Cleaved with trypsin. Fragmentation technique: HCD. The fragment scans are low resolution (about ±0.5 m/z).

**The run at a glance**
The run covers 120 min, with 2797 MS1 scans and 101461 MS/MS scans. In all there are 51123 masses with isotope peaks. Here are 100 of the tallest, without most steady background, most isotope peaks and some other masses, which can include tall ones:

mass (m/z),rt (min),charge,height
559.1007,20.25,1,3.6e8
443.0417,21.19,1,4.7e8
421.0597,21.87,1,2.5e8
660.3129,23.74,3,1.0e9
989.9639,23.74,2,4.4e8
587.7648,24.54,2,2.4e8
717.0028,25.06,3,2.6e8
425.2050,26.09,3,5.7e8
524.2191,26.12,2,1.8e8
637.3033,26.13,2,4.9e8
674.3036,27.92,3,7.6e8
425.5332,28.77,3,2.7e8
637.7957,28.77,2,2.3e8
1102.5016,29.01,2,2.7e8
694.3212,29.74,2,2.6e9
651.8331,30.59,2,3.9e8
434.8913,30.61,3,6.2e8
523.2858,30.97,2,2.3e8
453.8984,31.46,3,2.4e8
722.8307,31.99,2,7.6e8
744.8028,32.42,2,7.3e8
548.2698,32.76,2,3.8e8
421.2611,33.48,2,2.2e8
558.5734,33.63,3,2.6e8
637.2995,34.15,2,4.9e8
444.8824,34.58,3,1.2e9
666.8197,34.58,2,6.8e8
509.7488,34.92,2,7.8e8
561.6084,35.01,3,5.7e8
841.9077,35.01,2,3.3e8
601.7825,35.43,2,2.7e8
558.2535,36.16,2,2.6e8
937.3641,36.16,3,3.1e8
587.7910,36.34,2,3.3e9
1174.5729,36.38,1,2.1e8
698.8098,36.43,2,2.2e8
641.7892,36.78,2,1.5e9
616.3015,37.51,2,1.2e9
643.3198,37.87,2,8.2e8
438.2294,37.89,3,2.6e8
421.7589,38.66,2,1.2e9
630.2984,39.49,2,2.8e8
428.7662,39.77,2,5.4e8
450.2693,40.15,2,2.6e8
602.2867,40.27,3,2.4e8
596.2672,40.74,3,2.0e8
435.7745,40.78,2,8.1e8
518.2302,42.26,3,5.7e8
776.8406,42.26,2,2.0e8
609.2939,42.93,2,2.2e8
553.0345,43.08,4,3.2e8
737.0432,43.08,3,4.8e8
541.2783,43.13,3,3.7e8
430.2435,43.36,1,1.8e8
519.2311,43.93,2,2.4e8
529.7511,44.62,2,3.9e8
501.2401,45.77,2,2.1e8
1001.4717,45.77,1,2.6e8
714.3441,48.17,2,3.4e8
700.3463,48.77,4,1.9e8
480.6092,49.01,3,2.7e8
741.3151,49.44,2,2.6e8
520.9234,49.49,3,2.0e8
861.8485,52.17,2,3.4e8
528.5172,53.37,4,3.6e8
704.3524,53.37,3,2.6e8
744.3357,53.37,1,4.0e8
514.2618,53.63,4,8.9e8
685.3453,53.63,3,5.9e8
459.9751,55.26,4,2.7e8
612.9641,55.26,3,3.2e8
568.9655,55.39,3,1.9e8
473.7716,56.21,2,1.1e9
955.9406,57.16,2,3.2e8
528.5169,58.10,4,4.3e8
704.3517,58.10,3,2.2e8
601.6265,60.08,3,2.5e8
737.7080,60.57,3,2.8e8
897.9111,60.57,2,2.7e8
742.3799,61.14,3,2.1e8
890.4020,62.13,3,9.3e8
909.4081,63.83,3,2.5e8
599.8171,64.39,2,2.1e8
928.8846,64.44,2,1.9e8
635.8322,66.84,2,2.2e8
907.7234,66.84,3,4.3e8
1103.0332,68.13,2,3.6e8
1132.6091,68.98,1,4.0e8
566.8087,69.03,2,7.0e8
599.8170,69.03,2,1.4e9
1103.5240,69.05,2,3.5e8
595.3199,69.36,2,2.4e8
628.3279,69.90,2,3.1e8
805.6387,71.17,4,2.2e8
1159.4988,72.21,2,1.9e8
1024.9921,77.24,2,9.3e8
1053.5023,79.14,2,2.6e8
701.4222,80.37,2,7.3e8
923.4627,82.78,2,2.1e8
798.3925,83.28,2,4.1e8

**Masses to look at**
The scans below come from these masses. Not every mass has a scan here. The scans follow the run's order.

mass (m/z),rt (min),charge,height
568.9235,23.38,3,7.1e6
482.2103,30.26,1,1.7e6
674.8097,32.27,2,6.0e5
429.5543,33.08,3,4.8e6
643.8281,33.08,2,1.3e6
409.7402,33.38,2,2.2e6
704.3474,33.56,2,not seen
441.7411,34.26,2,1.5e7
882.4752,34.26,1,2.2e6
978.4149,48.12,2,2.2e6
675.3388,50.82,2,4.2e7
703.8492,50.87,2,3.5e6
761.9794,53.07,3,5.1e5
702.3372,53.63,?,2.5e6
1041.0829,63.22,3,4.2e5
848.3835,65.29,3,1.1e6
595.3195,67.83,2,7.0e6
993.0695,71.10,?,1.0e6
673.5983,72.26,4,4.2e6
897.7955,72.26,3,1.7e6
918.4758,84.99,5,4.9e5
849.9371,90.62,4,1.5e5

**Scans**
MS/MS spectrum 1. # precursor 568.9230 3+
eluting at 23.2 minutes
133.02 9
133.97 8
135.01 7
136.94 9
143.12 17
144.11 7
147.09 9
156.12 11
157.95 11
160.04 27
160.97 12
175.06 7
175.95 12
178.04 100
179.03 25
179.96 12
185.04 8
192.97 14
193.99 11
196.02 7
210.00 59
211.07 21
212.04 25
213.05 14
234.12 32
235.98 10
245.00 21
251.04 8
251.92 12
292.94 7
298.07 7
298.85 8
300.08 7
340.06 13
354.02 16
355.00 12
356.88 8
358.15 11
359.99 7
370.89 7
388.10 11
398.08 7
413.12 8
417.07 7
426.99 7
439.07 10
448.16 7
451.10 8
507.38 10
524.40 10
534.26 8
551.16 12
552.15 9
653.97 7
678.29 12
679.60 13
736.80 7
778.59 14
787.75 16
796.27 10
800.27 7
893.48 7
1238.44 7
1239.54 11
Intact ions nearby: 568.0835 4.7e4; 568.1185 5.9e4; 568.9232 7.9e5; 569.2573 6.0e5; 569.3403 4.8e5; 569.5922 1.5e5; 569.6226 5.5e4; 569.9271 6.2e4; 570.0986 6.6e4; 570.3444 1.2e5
Peak identities: 147.09 is y1; 234.12 is y2; 678.29 is y6; 893.48 is y8; 1238.44 is y11; 796.27 is y14^2+; 448.16 is b8-18^2+
Rank 1: LTDHSEETNSDELSK
Conf.: 0.50

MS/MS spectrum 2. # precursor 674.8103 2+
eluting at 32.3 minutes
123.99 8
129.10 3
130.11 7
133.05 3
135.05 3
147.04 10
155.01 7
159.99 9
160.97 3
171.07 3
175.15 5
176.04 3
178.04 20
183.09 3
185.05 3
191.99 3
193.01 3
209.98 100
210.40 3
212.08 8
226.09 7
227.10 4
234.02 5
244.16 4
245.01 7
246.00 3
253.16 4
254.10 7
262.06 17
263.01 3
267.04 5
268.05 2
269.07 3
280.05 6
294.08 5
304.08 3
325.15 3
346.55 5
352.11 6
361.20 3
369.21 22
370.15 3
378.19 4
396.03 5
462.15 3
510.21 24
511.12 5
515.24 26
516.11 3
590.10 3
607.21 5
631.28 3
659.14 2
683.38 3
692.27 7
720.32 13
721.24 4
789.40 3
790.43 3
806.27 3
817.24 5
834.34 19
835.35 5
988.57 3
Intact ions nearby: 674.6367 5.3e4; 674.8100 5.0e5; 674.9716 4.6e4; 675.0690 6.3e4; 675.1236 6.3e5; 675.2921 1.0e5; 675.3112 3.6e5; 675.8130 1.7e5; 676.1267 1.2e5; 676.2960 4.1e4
Peak identities: 147.04 is y1; 262.06 is y2; 361.20 is y3; 515.24 is y5; 267.04 is b2; 396.03 is b3; 510.21 is b4; 607.21 is b5; 720.32 is b6; 834.34 is b7; 129.10 is y1-18; 130.11 is y1-17; 245.01 is y2-17; 378.19 is b3-18; 590.10 is b5-17; 817.24 is b7-17; 692.27 is a6; 511.12 is b4 M+1; 516.11 is y5 M+1; 721.24 is b6 M+1; 835.35 is b7 M+1
Rank 1: HEENPINPGVDQ
Conf.: 0.99

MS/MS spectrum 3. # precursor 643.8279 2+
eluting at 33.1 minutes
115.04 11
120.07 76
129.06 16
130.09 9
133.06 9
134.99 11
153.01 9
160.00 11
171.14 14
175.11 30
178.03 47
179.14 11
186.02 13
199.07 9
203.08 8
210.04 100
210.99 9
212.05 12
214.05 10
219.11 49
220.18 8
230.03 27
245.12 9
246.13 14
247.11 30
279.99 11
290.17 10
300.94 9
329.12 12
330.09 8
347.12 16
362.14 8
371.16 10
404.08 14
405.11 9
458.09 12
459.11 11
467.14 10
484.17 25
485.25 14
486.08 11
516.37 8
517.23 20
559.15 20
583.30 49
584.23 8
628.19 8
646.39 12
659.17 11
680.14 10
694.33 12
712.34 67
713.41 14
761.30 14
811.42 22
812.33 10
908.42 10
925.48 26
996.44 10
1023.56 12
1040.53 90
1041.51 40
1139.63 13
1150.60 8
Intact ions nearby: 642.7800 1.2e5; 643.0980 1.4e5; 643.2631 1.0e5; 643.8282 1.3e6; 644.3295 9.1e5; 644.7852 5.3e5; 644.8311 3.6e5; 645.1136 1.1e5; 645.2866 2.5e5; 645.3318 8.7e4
Peak identities: 175.11 is y1; 246.13 is y2; 347.12 is y3; 484.17 is y4; 583.30 is y5; 712.34 is y6; 811.42 is y7; 925.48 is y8; 1040.53 is y9; 1139.63 is y10; 247.11 is b2; 362.14 is b3; 329.12 is y3-18; 694.33 is y6-18; 908.42 is y8-17; 458.09 is b4-18; 219.11 is a2; 1023.56 is b9-18 or y9-17; 584.23 is y5 M+1; 713.41 is y6 M+1; 812.33 is y7 M+1
Rank 1: FVDNVEVHTAR
Conf.: 0.99

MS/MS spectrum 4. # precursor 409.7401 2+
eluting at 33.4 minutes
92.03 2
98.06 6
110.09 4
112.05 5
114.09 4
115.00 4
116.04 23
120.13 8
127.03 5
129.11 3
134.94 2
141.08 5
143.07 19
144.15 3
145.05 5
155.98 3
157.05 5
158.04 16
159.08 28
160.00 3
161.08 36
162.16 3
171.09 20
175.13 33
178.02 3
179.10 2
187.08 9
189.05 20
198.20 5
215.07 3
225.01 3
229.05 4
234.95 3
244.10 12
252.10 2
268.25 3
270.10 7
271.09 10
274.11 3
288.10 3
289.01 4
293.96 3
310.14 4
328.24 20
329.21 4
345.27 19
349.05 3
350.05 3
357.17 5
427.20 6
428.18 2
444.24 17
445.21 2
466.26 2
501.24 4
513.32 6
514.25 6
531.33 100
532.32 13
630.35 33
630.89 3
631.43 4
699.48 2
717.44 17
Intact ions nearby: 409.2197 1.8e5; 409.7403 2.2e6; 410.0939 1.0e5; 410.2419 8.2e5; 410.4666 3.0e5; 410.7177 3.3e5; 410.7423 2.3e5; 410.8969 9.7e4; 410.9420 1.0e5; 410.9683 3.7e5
Peak identities: 175.13 is y1; 345.27 is y3; 444.24 is y4; 531.33 is y5; 630.35 is y6; 717.44 is y7; 189.05 is b2; 158.04 is y1-17; 328.24 is y3-17; 699.48 is y7-18; 171.09 is b2-18; 357.17 is b4-18; 161.08 is a2; 271.09 is y2-17 or b3-17; 445.21 is y4 M+1; 532.32 is y5 M+1
Rank 1: TSVSVGLR
Conf.: 0.99

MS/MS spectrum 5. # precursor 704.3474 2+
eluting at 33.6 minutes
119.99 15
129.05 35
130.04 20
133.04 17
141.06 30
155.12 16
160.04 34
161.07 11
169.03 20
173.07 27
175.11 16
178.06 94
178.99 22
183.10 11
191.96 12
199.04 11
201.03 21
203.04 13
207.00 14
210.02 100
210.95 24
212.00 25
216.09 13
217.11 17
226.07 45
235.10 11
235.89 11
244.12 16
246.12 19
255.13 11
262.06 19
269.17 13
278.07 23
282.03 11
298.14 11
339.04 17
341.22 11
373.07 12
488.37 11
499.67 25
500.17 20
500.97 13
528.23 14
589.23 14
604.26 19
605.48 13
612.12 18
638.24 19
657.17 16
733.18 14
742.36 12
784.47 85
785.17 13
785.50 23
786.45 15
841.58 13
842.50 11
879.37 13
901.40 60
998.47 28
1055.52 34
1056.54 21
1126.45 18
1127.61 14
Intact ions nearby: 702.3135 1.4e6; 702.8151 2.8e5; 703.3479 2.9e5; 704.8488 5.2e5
Peak identities: 175.11 is y1; 733.18 is y7; 901.40 is y9; 998.47 is y10; 499.67 is y10^2+; 1055.52 is y11; 528.23 is y11^2+; 1126.45 is y12; 282.03 is b3; 604.26 is y6 or b7; 1056.54 is y11 M+1; 1127.61 is y12 M+1
Rank 1: (ac)-AAPAGPPAEAAGTER
Conf.: 0.99

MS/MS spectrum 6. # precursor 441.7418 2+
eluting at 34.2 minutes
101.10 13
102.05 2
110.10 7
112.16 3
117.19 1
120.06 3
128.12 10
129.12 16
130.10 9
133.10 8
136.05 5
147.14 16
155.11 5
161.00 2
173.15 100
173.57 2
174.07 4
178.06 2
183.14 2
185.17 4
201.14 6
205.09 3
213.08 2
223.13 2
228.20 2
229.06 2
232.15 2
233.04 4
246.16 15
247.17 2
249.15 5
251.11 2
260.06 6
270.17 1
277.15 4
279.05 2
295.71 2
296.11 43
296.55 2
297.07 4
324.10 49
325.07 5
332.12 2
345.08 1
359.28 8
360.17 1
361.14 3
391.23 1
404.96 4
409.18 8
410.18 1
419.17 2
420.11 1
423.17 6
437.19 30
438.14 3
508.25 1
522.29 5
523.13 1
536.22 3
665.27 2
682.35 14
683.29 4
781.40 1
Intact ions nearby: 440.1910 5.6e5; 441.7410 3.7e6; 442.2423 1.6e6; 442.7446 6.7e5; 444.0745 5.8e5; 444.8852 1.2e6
Peak identities: 147.14 is y1; 246.16 is y2; 359.28 is y3; 522.29 is y4; 682.35 is y5; 201.14 is b2; 361.14 is b3; 129.12 is y1-18; 228.20 is y2-18; 229.06 is y2-17; 183.14 is b2-18; 173.15 is a2; 136.05 is Y immonium; 360.17 is y3 M+1; 523.13 is y4 M+1; 683.29 is y5 M+1
Rank 1: TVC(cam)YIVK
Conf.: 0.99

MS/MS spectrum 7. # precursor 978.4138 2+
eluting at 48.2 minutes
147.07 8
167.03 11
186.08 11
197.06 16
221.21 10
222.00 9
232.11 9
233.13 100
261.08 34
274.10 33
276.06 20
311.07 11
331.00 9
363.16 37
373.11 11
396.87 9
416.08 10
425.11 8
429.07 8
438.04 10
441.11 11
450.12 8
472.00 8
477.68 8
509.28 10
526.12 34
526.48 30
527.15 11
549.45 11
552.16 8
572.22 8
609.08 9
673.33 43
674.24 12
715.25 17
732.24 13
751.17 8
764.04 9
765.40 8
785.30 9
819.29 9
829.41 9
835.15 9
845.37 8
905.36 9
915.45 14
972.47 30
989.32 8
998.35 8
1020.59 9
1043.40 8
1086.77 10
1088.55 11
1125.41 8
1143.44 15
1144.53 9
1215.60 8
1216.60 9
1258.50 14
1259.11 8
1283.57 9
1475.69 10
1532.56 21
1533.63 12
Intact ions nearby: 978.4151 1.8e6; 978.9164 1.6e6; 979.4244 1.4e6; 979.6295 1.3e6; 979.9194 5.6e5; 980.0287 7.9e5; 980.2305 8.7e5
Peak identities: 147.07 is y1; 276.06 is y2; 363.16 is y3; 526.12 is y4; 673.33 is y5; 915.45 is y7; 972.47 is y8; 1143.44 is y10; 572.22 is y10^2+; 1258.50 is y11; 1475.69 is y13; 1532.56 is y14; 261.08 is b2; 1283.57 is b12; 509.28 is y4-17; 477.68 is y8-18^2+; 233.13 is a2; 785.30 is a7; 674.24 is y5 M+1; 1144.53 is y10 M+1; 1533.63 is y14 M+1
Rank 1: FIYGGC(cam)N(deam)GNGNQFYSEK
Conf.: 0.90
Other candidates: FIYGGC(cam)NGN(deam)GNQFYSEK, probability 0.05
The fragments leave the site open.

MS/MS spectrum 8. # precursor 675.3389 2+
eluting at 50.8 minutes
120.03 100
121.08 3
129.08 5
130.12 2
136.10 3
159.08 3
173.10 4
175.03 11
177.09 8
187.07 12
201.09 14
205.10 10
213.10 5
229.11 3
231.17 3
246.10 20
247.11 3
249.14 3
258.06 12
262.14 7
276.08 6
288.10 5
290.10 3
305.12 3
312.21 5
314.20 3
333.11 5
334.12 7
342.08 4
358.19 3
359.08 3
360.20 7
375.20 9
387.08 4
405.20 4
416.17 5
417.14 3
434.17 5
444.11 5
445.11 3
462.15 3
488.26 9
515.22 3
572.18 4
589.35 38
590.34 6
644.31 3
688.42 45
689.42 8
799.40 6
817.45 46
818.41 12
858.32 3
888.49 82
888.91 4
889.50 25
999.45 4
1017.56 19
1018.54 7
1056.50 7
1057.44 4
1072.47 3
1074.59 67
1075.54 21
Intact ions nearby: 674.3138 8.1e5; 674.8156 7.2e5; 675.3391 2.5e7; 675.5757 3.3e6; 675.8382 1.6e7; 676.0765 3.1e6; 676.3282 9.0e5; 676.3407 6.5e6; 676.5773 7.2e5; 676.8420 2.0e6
Peak identities: 175.03 is y1; 246.10 is y2; 375.20 is y3; 488.26 is y4; 589.35 is y5; 688.42 is y6; 817.45 is y7; 888.49 is y8; 1017.56 is y9; 1074.59 is y10; 129.08 is b2; 276.08 is b3; 333.11 is b4; 462.15 is b5; 229.11 is y2-17; 358.19 is y3-17; 799.40 is y7-18; 999.45 is y9-18; 1056.50 is y10-18; 258.06 is b3-18; 444.11 is b5-18; 515.22 is b6-18; 644.31 is b7-18; 305.12 is a4; 434.17 is a5; 120.03 is F immonium; 590.34 is y5 M+1; 689.42 is y6 M+1; 818.41 is y7 M+1; 1018.54 is y9 M+1; 1075.54 is y10 M+1
Rank 1: AGFGEAEVTLEAR
Conf.: 0.99

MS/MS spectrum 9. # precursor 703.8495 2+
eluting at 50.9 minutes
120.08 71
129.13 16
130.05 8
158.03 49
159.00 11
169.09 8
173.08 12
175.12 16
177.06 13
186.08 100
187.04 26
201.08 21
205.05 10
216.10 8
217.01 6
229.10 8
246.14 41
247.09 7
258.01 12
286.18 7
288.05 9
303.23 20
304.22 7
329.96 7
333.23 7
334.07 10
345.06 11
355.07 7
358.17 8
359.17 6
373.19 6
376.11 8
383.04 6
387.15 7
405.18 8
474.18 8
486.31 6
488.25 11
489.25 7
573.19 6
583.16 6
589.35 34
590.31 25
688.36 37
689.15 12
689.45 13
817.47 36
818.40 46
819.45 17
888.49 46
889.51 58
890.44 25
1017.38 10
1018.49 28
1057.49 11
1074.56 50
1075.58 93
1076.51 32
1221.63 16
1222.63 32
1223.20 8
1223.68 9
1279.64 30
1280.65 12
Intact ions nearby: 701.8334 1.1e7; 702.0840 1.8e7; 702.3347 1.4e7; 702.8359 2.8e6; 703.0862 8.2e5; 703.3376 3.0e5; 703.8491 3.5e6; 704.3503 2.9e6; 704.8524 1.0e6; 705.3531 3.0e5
Relative to scan 8, the neutral mass is about 57.02 Da heavier. The peaks in common include that scan's y1, y2, y4, y5, y6, y7, y8 and y10. Shifted by that mass: scan 8's b2 to 186.08, b3 to 333.23.
Peak identities: 175.12 is y1; 246.14 is y2; 488.25 is y4; 589.35 is y5; 688.36 is y6; 345.06 is y6^2+; 817.47 is y7; 888.49 is y8; 1074.56 is y10; 1221.63 is y11; 129.13 is b1; 186.08 is b2; 333.23 is b3; 590.31 is b6; 818.40 is b8; 229.10 is y2-17; 358.17 is y3-17; 1057.49 is y10-17; 169.09 is b2-17; 373.19 is b4-17; 158.03 is a2; 120.08 is F immonium; 819.45 is b8 M+1
Rank 1: (cam)-AGFGEAEVTLEAR
Conf.: 0.85

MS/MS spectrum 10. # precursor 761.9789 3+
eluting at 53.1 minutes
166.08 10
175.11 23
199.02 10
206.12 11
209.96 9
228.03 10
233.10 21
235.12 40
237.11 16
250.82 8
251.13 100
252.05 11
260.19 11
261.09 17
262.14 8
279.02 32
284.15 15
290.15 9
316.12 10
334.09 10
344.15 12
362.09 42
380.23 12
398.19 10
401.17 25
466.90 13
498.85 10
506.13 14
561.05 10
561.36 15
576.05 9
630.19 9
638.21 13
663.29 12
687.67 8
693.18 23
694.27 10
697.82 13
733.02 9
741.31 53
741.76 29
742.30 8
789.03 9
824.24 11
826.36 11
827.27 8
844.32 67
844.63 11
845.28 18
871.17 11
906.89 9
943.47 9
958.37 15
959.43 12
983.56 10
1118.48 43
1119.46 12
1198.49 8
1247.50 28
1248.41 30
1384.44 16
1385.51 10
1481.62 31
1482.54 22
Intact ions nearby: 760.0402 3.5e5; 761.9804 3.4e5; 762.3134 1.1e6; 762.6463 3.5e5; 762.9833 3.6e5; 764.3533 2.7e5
Peak identities: 175.11 is y1; 401.17 is y3; 561.36 is y4; 844.32 is y6; 958.37 is y7; 1118.48 is y8; 1247.50 is y9; 1384.44 is y10; 693.18 is y10^2+; 1481.62 is y11; 741.31 is y11^2+; 279.02 is b2; 380.23 is b3; 826.36 is y6-18; 261.09 is b2-18; 362.09 is b3-18; 251.13 is a2; 1119.46 is y8 M+1; 1385.51 is y10 M+1; 1482.54 is y11 M+1
Rank 1: DYTYPYPHEC(cam)NPWC(cam)PER
Conf.: 0.99

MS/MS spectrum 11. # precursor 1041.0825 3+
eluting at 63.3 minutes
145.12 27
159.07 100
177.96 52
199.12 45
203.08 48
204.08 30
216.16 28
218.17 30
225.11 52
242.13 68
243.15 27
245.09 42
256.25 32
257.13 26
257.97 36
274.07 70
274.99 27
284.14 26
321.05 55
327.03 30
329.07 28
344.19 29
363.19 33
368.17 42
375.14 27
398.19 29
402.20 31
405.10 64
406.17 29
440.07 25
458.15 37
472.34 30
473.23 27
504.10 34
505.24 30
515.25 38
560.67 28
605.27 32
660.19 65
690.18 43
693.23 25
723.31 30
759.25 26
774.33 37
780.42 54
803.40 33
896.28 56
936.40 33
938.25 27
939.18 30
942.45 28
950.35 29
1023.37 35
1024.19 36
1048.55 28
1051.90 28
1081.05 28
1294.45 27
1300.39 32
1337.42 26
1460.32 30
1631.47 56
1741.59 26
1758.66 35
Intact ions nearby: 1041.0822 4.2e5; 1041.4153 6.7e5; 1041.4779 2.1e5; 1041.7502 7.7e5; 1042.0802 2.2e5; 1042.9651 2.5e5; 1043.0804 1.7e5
Peak identities: 203.08 is y2; 363.19 is y3; 660.19 is y5; 759.25 is y6; 896.28 is y7; 1300.39 is y10; 780.42 is y12^2+; 1758.66 is y14; 1051.90 is y17^2+; 242.13 is b2; 329.07 is b3; 1741.59 is y14-17; 225.11 is b2-17; 368.17 is b4-18; 1460.32 is b24^2+ or y11; 159.07 is W immonium
Rank 1: LQSGAWGC(cam)C(cam)PFVQAVC(cam)C(cam)EDHVHC(cam)C(cam)PS
Conf.: 0.90

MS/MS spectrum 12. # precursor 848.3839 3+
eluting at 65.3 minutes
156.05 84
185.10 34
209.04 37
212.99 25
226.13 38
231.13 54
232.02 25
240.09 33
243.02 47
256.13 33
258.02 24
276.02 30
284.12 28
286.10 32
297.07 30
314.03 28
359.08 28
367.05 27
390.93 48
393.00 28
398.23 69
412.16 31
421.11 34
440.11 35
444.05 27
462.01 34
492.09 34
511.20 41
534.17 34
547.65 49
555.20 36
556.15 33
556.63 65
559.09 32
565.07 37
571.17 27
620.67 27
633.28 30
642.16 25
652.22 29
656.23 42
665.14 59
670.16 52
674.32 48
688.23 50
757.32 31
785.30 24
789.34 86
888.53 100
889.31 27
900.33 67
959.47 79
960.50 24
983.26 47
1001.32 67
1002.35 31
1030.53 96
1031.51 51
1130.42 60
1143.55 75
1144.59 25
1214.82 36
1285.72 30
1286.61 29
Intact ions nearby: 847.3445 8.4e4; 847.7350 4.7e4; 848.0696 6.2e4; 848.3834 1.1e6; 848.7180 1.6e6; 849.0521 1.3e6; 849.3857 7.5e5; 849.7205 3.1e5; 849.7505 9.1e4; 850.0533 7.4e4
Peak identities: 156.05 is y1; 284.12 is y2; 398.23 is y3; 511.20 is y4; 256.13 is y4^2+; 674.32 is y5; 789.34 is y6; 888.53 is y7; 959.47 is y8; 1030.53 is y9; 1143.55 is y10; 1285.72 is y12; 688.23 is b6; 785.30 is b7; 900.33 is b8; 1001.32 is b9; 665.14 is b12^2+; 757.32 is b14^2+; 209.04 is b2-18; 440.11 is b4-18; 555.20 is b5-18; 670.16 is b6-18; 620.67 is b11-18^2+; 656.23 is b12-18^2+ or y5-18; 1130.42 is b10 or b21^2+; 960.50 is y8 M+1; 1002.35 is b9 M+1; 1031.51 is y9 M+1; 1144.59 is y10 M+1; 1286.61 is y12 M+1
Rank 1: EPAC(cam)DDPDTEQAALAAVDYINKH
Conf.: 0.99

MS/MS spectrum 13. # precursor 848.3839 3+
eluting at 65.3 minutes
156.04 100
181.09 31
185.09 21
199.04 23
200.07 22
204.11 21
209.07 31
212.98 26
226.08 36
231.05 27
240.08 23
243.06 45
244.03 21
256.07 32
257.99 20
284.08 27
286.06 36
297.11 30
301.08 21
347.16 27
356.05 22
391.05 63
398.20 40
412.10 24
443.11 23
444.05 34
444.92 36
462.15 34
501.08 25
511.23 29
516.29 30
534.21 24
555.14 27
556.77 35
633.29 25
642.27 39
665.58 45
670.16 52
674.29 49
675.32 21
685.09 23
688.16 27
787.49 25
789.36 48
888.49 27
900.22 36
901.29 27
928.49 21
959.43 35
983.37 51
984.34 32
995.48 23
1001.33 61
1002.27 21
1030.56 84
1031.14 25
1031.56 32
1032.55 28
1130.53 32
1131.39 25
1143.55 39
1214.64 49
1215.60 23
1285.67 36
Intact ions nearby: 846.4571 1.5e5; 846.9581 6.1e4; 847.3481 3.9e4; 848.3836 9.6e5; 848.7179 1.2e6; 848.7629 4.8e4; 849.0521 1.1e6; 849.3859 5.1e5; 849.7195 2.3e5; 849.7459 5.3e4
The same precursor as scan 12 and at about the same time. Recurring here: scan 12's y4, y5, y6, y7, y8, y9, y10 and y12.
Peak identities: 156.04 is y1; 284.08 is y2; 398.20 is y3; 511.23 is y4; 674.29 is y5; 789.36 is y6; 888.49 is y7; 444.92 is y7^2+; 959.43 is y8; 1030.56 is y9; 1143.55 is y10; 1214.64 is y11; 1285.67 is y12; 928.49 is y17^2+; 688.16 is b6; 900.22 is b8; 1001.33 is b9; 665.58 is b12^2+; 1130.53 is b21^2+; 209.07 is b2-18; 555.14 is b5-18; 670.16 is b6-18; 199.04 is a2; 675.32 is y5 M+1; 1002.27 is b9 M+1; 1215.60 is y11 M+1
Rank 1: EPAC(cam)DDPDTEQAALAAVDYINKH
Conf.: 0.99

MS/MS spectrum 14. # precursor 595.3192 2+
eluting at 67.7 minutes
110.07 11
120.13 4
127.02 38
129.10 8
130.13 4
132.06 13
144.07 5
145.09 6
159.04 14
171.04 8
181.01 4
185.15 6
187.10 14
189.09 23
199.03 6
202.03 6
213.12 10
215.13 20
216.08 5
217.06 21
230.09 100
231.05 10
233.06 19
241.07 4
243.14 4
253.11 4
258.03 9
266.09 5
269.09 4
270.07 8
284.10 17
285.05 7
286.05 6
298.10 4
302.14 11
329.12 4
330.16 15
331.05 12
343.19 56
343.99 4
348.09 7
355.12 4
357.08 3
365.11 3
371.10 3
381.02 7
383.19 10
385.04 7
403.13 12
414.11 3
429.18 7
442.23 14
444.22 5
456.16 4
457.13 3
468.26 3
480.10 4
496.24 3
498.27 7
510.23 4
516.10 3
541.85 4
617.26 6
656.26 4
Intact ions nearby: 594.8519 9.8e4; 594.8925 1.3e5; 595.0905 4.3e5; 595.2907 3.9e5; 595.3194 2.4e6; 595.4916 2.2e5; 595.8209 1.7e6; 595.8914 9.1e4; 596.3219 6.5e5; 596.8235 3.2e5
Peak identities: 132.06 is y1; 233.06 is y2; 348.09 is y3; 230.09 is b2; 343.19 is b3; 442.23 is b4; 215.13 is y2-18; 330.16 is y3-18; 202.03 is a2
Rank 1: (cam)-GDIVLTSVDTL
Conf.: 0.75

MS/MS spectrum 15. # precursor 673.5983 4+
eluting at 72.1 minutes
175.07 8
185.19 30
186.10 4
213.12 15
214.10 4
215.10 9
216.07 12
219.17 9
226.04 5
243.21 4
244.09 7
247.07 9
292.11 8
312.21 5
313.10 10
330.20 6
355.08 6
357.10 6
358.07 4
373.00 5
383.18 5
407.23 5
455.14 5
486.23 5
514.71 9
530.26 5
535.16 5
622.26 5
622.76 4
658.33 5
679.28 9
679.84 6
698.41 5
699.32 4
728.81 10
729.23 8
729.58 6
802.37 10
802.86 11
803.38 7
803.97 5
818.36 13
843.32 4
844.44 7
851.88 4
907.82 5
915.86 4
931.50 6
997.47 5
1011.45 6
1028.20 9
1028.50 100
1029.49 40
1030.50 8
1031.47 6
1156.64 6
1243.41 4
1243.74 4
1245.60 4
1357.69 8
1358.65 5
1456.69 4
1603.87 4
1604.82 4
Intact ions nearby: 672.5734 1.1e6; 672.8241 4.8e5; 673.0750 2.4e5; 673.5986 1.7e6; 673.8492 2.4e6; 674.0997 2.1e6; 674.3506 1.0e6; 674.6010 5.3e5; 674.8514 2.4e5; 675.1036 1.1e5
Peak identities: 175.07 is y1; 312.21 is y2; 383.18 is y3; 530.26 is y4; 658.33 is y5; 818.36 is y6; 931.50 is y7; 1028.50 is y8; 514.71 is y8^2+; 1156.64 is y9; 1243.74 is y10; 622.26 is y10^2+; 1357.69 is y11; 679.28 is y11^2+; 1456.69 is y12; 728.81 is y12^2+; 1603.87 is y13; 802.86 is y13^2+; 851.88 is y14^2+; 997.47 is y16^2+; 213.12 is b2; 455.14 is b4; 698.41 is b6; 1011.45 is y8-17; 844.44 is b7-17; 185.19 is a2; 1029.49 is y8 M+1; 1358.65 is y11 M+1; 1604.82 is y13 M+1
Rank 1: LVLENEYQVFVNSKPIC(cam)QFAHR
Conf.: 0.99

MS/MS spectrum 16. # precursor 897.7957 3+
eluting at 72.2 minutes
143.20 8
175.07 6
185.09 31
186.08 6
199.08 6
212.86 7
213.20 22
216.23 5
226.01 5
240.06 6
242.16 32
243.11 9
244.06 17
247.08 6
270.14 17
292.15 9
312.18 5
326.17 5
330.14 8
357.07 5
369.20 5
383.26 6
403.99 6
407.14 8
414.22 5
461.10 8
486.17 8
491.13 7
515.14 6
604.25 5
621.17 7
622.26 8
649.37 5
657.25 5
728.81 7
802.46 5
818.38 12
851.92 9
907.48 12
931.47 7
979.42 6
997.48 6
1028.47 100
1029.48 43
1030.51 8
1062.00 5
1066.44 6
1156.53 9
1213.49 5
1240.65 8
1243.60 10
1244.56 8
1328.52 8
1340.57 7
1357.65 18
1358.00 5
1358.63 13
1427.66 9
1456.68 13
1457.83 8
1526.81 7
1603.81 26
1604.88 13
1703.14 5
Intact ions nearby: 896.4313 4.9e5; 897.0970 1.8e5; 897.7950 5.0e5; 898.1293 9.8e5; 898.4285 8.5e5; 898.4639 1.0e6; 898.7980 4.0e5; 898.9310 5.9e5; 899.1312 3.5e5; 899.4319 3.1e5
The same neutral mass as scan 15, at another charge and at about the same time. Shared peaks include scan 15's y10^2+, y11, y12, y12^2+, y13, y13^2+, y14^2+ and y16^2+.
Peak identities: 175.07 is y1; 312.18 is y2; 383.26 is y3; 818.38 is y6; 931.47 is y7; 1028.47 is y8; 1156.53 is y9; 1243.60 is y10; 622.26 is y10^2+; 1357.65 is y11; 1456.68 is y12; 728.81 is y12^2+; 1603.81 is y13; 802.46 is y13^2+; 851.92 is y14^2+; 997.48 is y16^2+; 1062.00 is y17^2+; 213.20 is b2; 326.17 is b3; 185.09 is a2; 1029.48 is y8 M+1; 1244.56 is y10 M+1; 1457.83 is y12 M+1; 1604.88 is y13 M+1
Rank 1: LVLENEYQVFVNSKPIC(cam)QFAHR
Conf.: 0.99

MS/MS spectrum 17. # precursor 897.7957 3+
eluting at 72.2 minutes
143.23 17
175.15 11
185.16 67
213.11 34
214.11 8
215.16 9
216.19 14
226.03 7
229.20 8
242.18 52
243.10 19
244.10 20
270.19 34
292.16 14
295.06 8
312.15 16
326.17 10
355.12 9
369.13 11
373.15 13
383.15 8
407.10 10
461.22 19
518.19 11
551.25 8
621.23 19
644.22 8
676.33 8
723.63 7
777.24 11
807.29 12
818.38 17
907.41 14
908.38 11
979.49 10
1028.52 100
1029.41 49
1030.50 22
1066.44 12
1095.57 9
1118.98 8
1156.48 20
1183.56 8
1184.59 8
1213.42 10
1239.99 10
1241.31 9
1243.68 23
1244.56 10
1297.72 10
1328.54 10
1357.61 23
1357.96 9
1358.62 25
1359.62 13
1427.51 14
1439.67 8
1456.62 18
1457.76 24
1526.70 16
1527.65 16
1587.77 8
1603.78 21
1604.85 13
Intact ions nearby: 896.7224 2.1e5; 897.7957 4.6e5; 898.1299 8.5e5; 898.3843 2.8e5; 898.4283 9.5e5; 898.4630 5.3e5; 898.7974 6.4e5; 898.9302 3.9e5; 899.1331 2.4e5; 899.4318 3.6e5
The same precursor as scan 16 and at about the same time. Shared peaks include scan 16's y3, y6, y8, y9, y10, y11, y12 and y13.
Peak identities: 175.15 is y1; 312.15 is y2; 383.15 is y3; 818.38 is y6; 1028.52 is y8; 1156.48 is y9; 1243.68 is y10; 1357.61 is y11; 1456.62 is y12; 1603.78 is y13; 1118.98 is y18^2+; 1183.56 is y19^2+; 1239.99 is y20^2+; 213.11 is b2; 326.17 is b3; 295.06 is y2-17; 1439.67 is y12-17; 551.25 is b5-18; 185.16 is a2; 907.41 is y15-17^2+ or y15-18^2+; 1029.41 is y8 M+1; 1244.56 is y10 M+1; 1604.85 is y13 M+1
Rank 1: LVLENEYQVFVNSKPIC(cam)QFAHR
Conf.: 0.99

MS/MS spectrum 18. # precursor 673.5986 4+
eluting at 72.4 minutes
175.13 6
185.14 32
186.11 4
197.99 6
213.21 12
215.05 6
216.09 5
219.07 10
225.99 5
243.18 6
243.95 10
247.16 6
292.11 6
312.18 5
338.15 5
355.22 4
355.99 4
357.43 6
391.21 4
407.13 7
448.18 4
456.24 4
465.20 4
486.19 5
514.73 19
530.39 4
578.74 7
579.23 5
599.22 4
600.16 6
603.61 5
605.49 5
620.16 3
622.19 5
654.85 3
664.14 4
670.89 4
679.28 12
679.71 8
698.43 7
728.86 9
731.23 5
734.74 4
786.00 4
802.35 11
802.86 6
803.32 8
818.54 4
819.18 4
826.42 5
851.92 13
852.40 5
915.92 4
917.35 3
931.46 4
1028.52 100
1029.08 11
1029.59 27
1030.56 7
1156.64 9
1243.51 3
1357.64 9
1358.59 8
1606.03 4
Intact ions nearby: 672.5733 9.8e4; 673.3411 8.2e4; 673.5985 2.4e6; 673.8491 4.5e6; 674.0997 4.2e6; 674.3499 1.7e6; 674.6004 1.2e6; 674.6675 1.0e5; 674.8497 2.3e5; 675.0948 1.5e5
Same neutral mass as scan 16, at another charge and at about the same time. The peaks in common include that scan's y6, y7, y8, y9, y11, y12^2+, y13^2+ and y14^2+.
Peak identities: 175.13 is y1; 312.18 is y2; 530.39 is y4; 818.54 is y6; 931.46 is y7; 1028.52 is y8; 514.73 is y8^2+; 1156.64 is y9; 1357.64 is y11; 679.28 is y11^2+; 728.86 is y12^2+; 802.35 is y13^2+; 851.92 is y14^2+; 915.92 is y15^2+; 213.21 is b2; 698.43 is b6; 185.14 is a2; 1358.59 is y11 M+1
Rank 1: LVLENEYQVFVNSKPIC(cam)QFAHR
Conf.: 0.99

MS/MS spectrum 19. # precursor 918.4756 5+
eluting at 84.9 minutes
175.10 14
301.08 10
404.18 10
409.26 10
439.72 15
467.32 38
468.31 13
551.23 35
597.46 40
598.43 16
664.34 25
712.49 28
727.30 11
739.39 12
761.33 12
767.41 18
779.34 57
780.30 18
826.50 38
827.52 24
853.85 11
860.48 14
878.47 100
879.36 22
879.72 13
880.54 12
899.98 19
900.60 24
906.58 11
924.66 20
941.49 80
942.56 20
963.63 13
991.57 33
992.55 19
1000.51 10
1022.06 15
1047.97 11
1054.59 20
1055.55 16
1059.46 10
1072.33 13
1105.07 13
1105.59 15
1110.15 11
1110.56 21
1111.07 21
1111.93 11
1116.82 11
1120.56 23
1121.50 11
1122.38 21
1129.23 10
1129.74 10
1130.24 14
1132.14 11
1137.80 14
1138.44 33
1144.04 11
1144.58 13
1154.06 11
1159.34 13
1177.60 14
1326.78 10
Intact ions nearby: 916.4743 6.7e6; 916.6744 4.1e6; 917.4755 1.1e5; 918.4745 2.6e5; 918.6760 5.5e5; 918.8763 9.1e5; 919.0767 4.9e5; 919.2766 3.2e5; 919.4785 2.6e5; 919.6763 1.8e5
Peak identities: no ion series assigned
Rank 1: no reliable match

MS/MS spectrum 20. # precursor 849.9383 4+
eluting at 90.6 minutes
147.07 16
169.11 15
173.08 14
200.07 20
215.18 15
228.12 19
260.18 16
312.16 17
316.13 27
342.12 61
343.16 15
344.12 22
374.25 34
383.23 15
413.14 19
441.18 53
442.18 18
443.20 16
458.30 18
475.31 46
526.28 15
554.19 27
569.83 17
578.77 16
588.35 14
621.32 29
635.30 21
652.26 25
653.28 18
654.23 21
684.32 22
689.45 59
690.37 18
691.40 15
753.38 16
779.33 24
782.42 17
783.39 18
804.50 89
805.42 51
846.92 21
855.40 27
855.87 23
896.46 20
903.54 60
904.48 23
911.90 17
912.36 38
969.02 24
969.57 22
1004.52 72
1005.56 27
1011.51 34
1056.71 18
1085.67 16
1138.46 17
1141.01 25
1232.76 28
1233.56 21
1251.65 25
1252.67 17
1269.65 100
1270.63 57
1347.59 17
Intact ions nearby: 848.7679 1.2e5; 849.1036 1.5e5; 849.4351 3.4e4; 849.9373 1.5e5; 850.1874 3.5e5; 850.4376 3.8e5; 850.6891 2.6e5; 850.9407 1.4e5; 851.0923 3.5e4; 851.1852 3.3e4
Peak identities: 147.07 is y1; 260.18 is y2; 374.25 is y3; 475.31 is y4; 588.35 is y5; 689.45 is y6; 804.50 is y7; 903.54 is y8; 1004.52 is y9; 1232.76 is y11; 1347.59 is y12; 578.77 is b10^2+; 1269.65 is b11; 635.30 is b11^2+; 855.40 is b15^2+; 912.36 is b16^2+; 969.02 is b17^2+; 458.30 is y4-17; 1138.46 is b10-18; 1251.65 is b11-18; 684.32 is b18^3+ or b12^2+; 690.37 is y6 M+1; 805.42 is y7 M+1; 904.48 is y8 M+1; 1005.56 is y9 M+1; 1233.56 is y11 M+1; 1270.63 is b11 M+1
Rank 1: KKEPVENDESIPEDVLNLDDLTVDTLTNLK
Conf.: 0.99

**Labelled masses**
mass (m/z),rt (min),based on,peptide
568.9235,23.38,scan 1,LTDHSEETNSDELSK (only a guess)
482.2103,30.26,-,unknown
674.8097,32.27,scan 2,HEENPINPGVDQ
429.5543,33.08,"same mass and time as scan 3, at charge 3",FVDNVEVHTAR
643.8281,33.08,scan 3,FVDNVEVHTAR
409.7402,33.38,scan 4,TSVSVGLR
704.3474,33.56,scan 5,(ac)-AAPAGPPAEAAGTER
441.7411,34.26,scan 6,TVC(cam)YIVK
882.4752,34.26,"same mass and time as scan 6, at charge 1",TVC(cam)YIVK
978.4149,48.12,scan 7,FIYGGC(cam)N(deam)GNGNQFYSEK (site uncertain)
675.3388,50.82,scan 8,AGFGEAEVTLEAR
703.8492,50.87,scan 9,(cam)-AGFGEAEVTLEAR
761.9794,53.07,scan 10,DYTYPYPHEC(cam)NPWC(cam)PER
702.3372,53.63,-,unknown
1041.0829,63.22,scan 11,LQSGAWGC(cam)C(cam)PFVQAVC(cam)C(cam)EDHVHC(cam)C(cam)PS
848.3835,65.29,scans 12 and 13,EPAC(cam)DDPDTEQAALAAVDYINKH
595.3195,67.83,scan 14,(cam)-GDIVLTSVDTL (uncertain)
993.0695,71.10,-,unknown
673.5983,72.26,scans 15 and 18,LVLENEYQVFVNSKPIC(cam)QFAHR
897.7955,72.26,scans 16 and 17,LVLENEYQVFVNSKPIC(cam)QFAHR
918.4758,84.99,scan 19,unknown
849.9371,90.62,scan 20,KKEPVENDESIPEDVLNLDDLTVDTLTNLK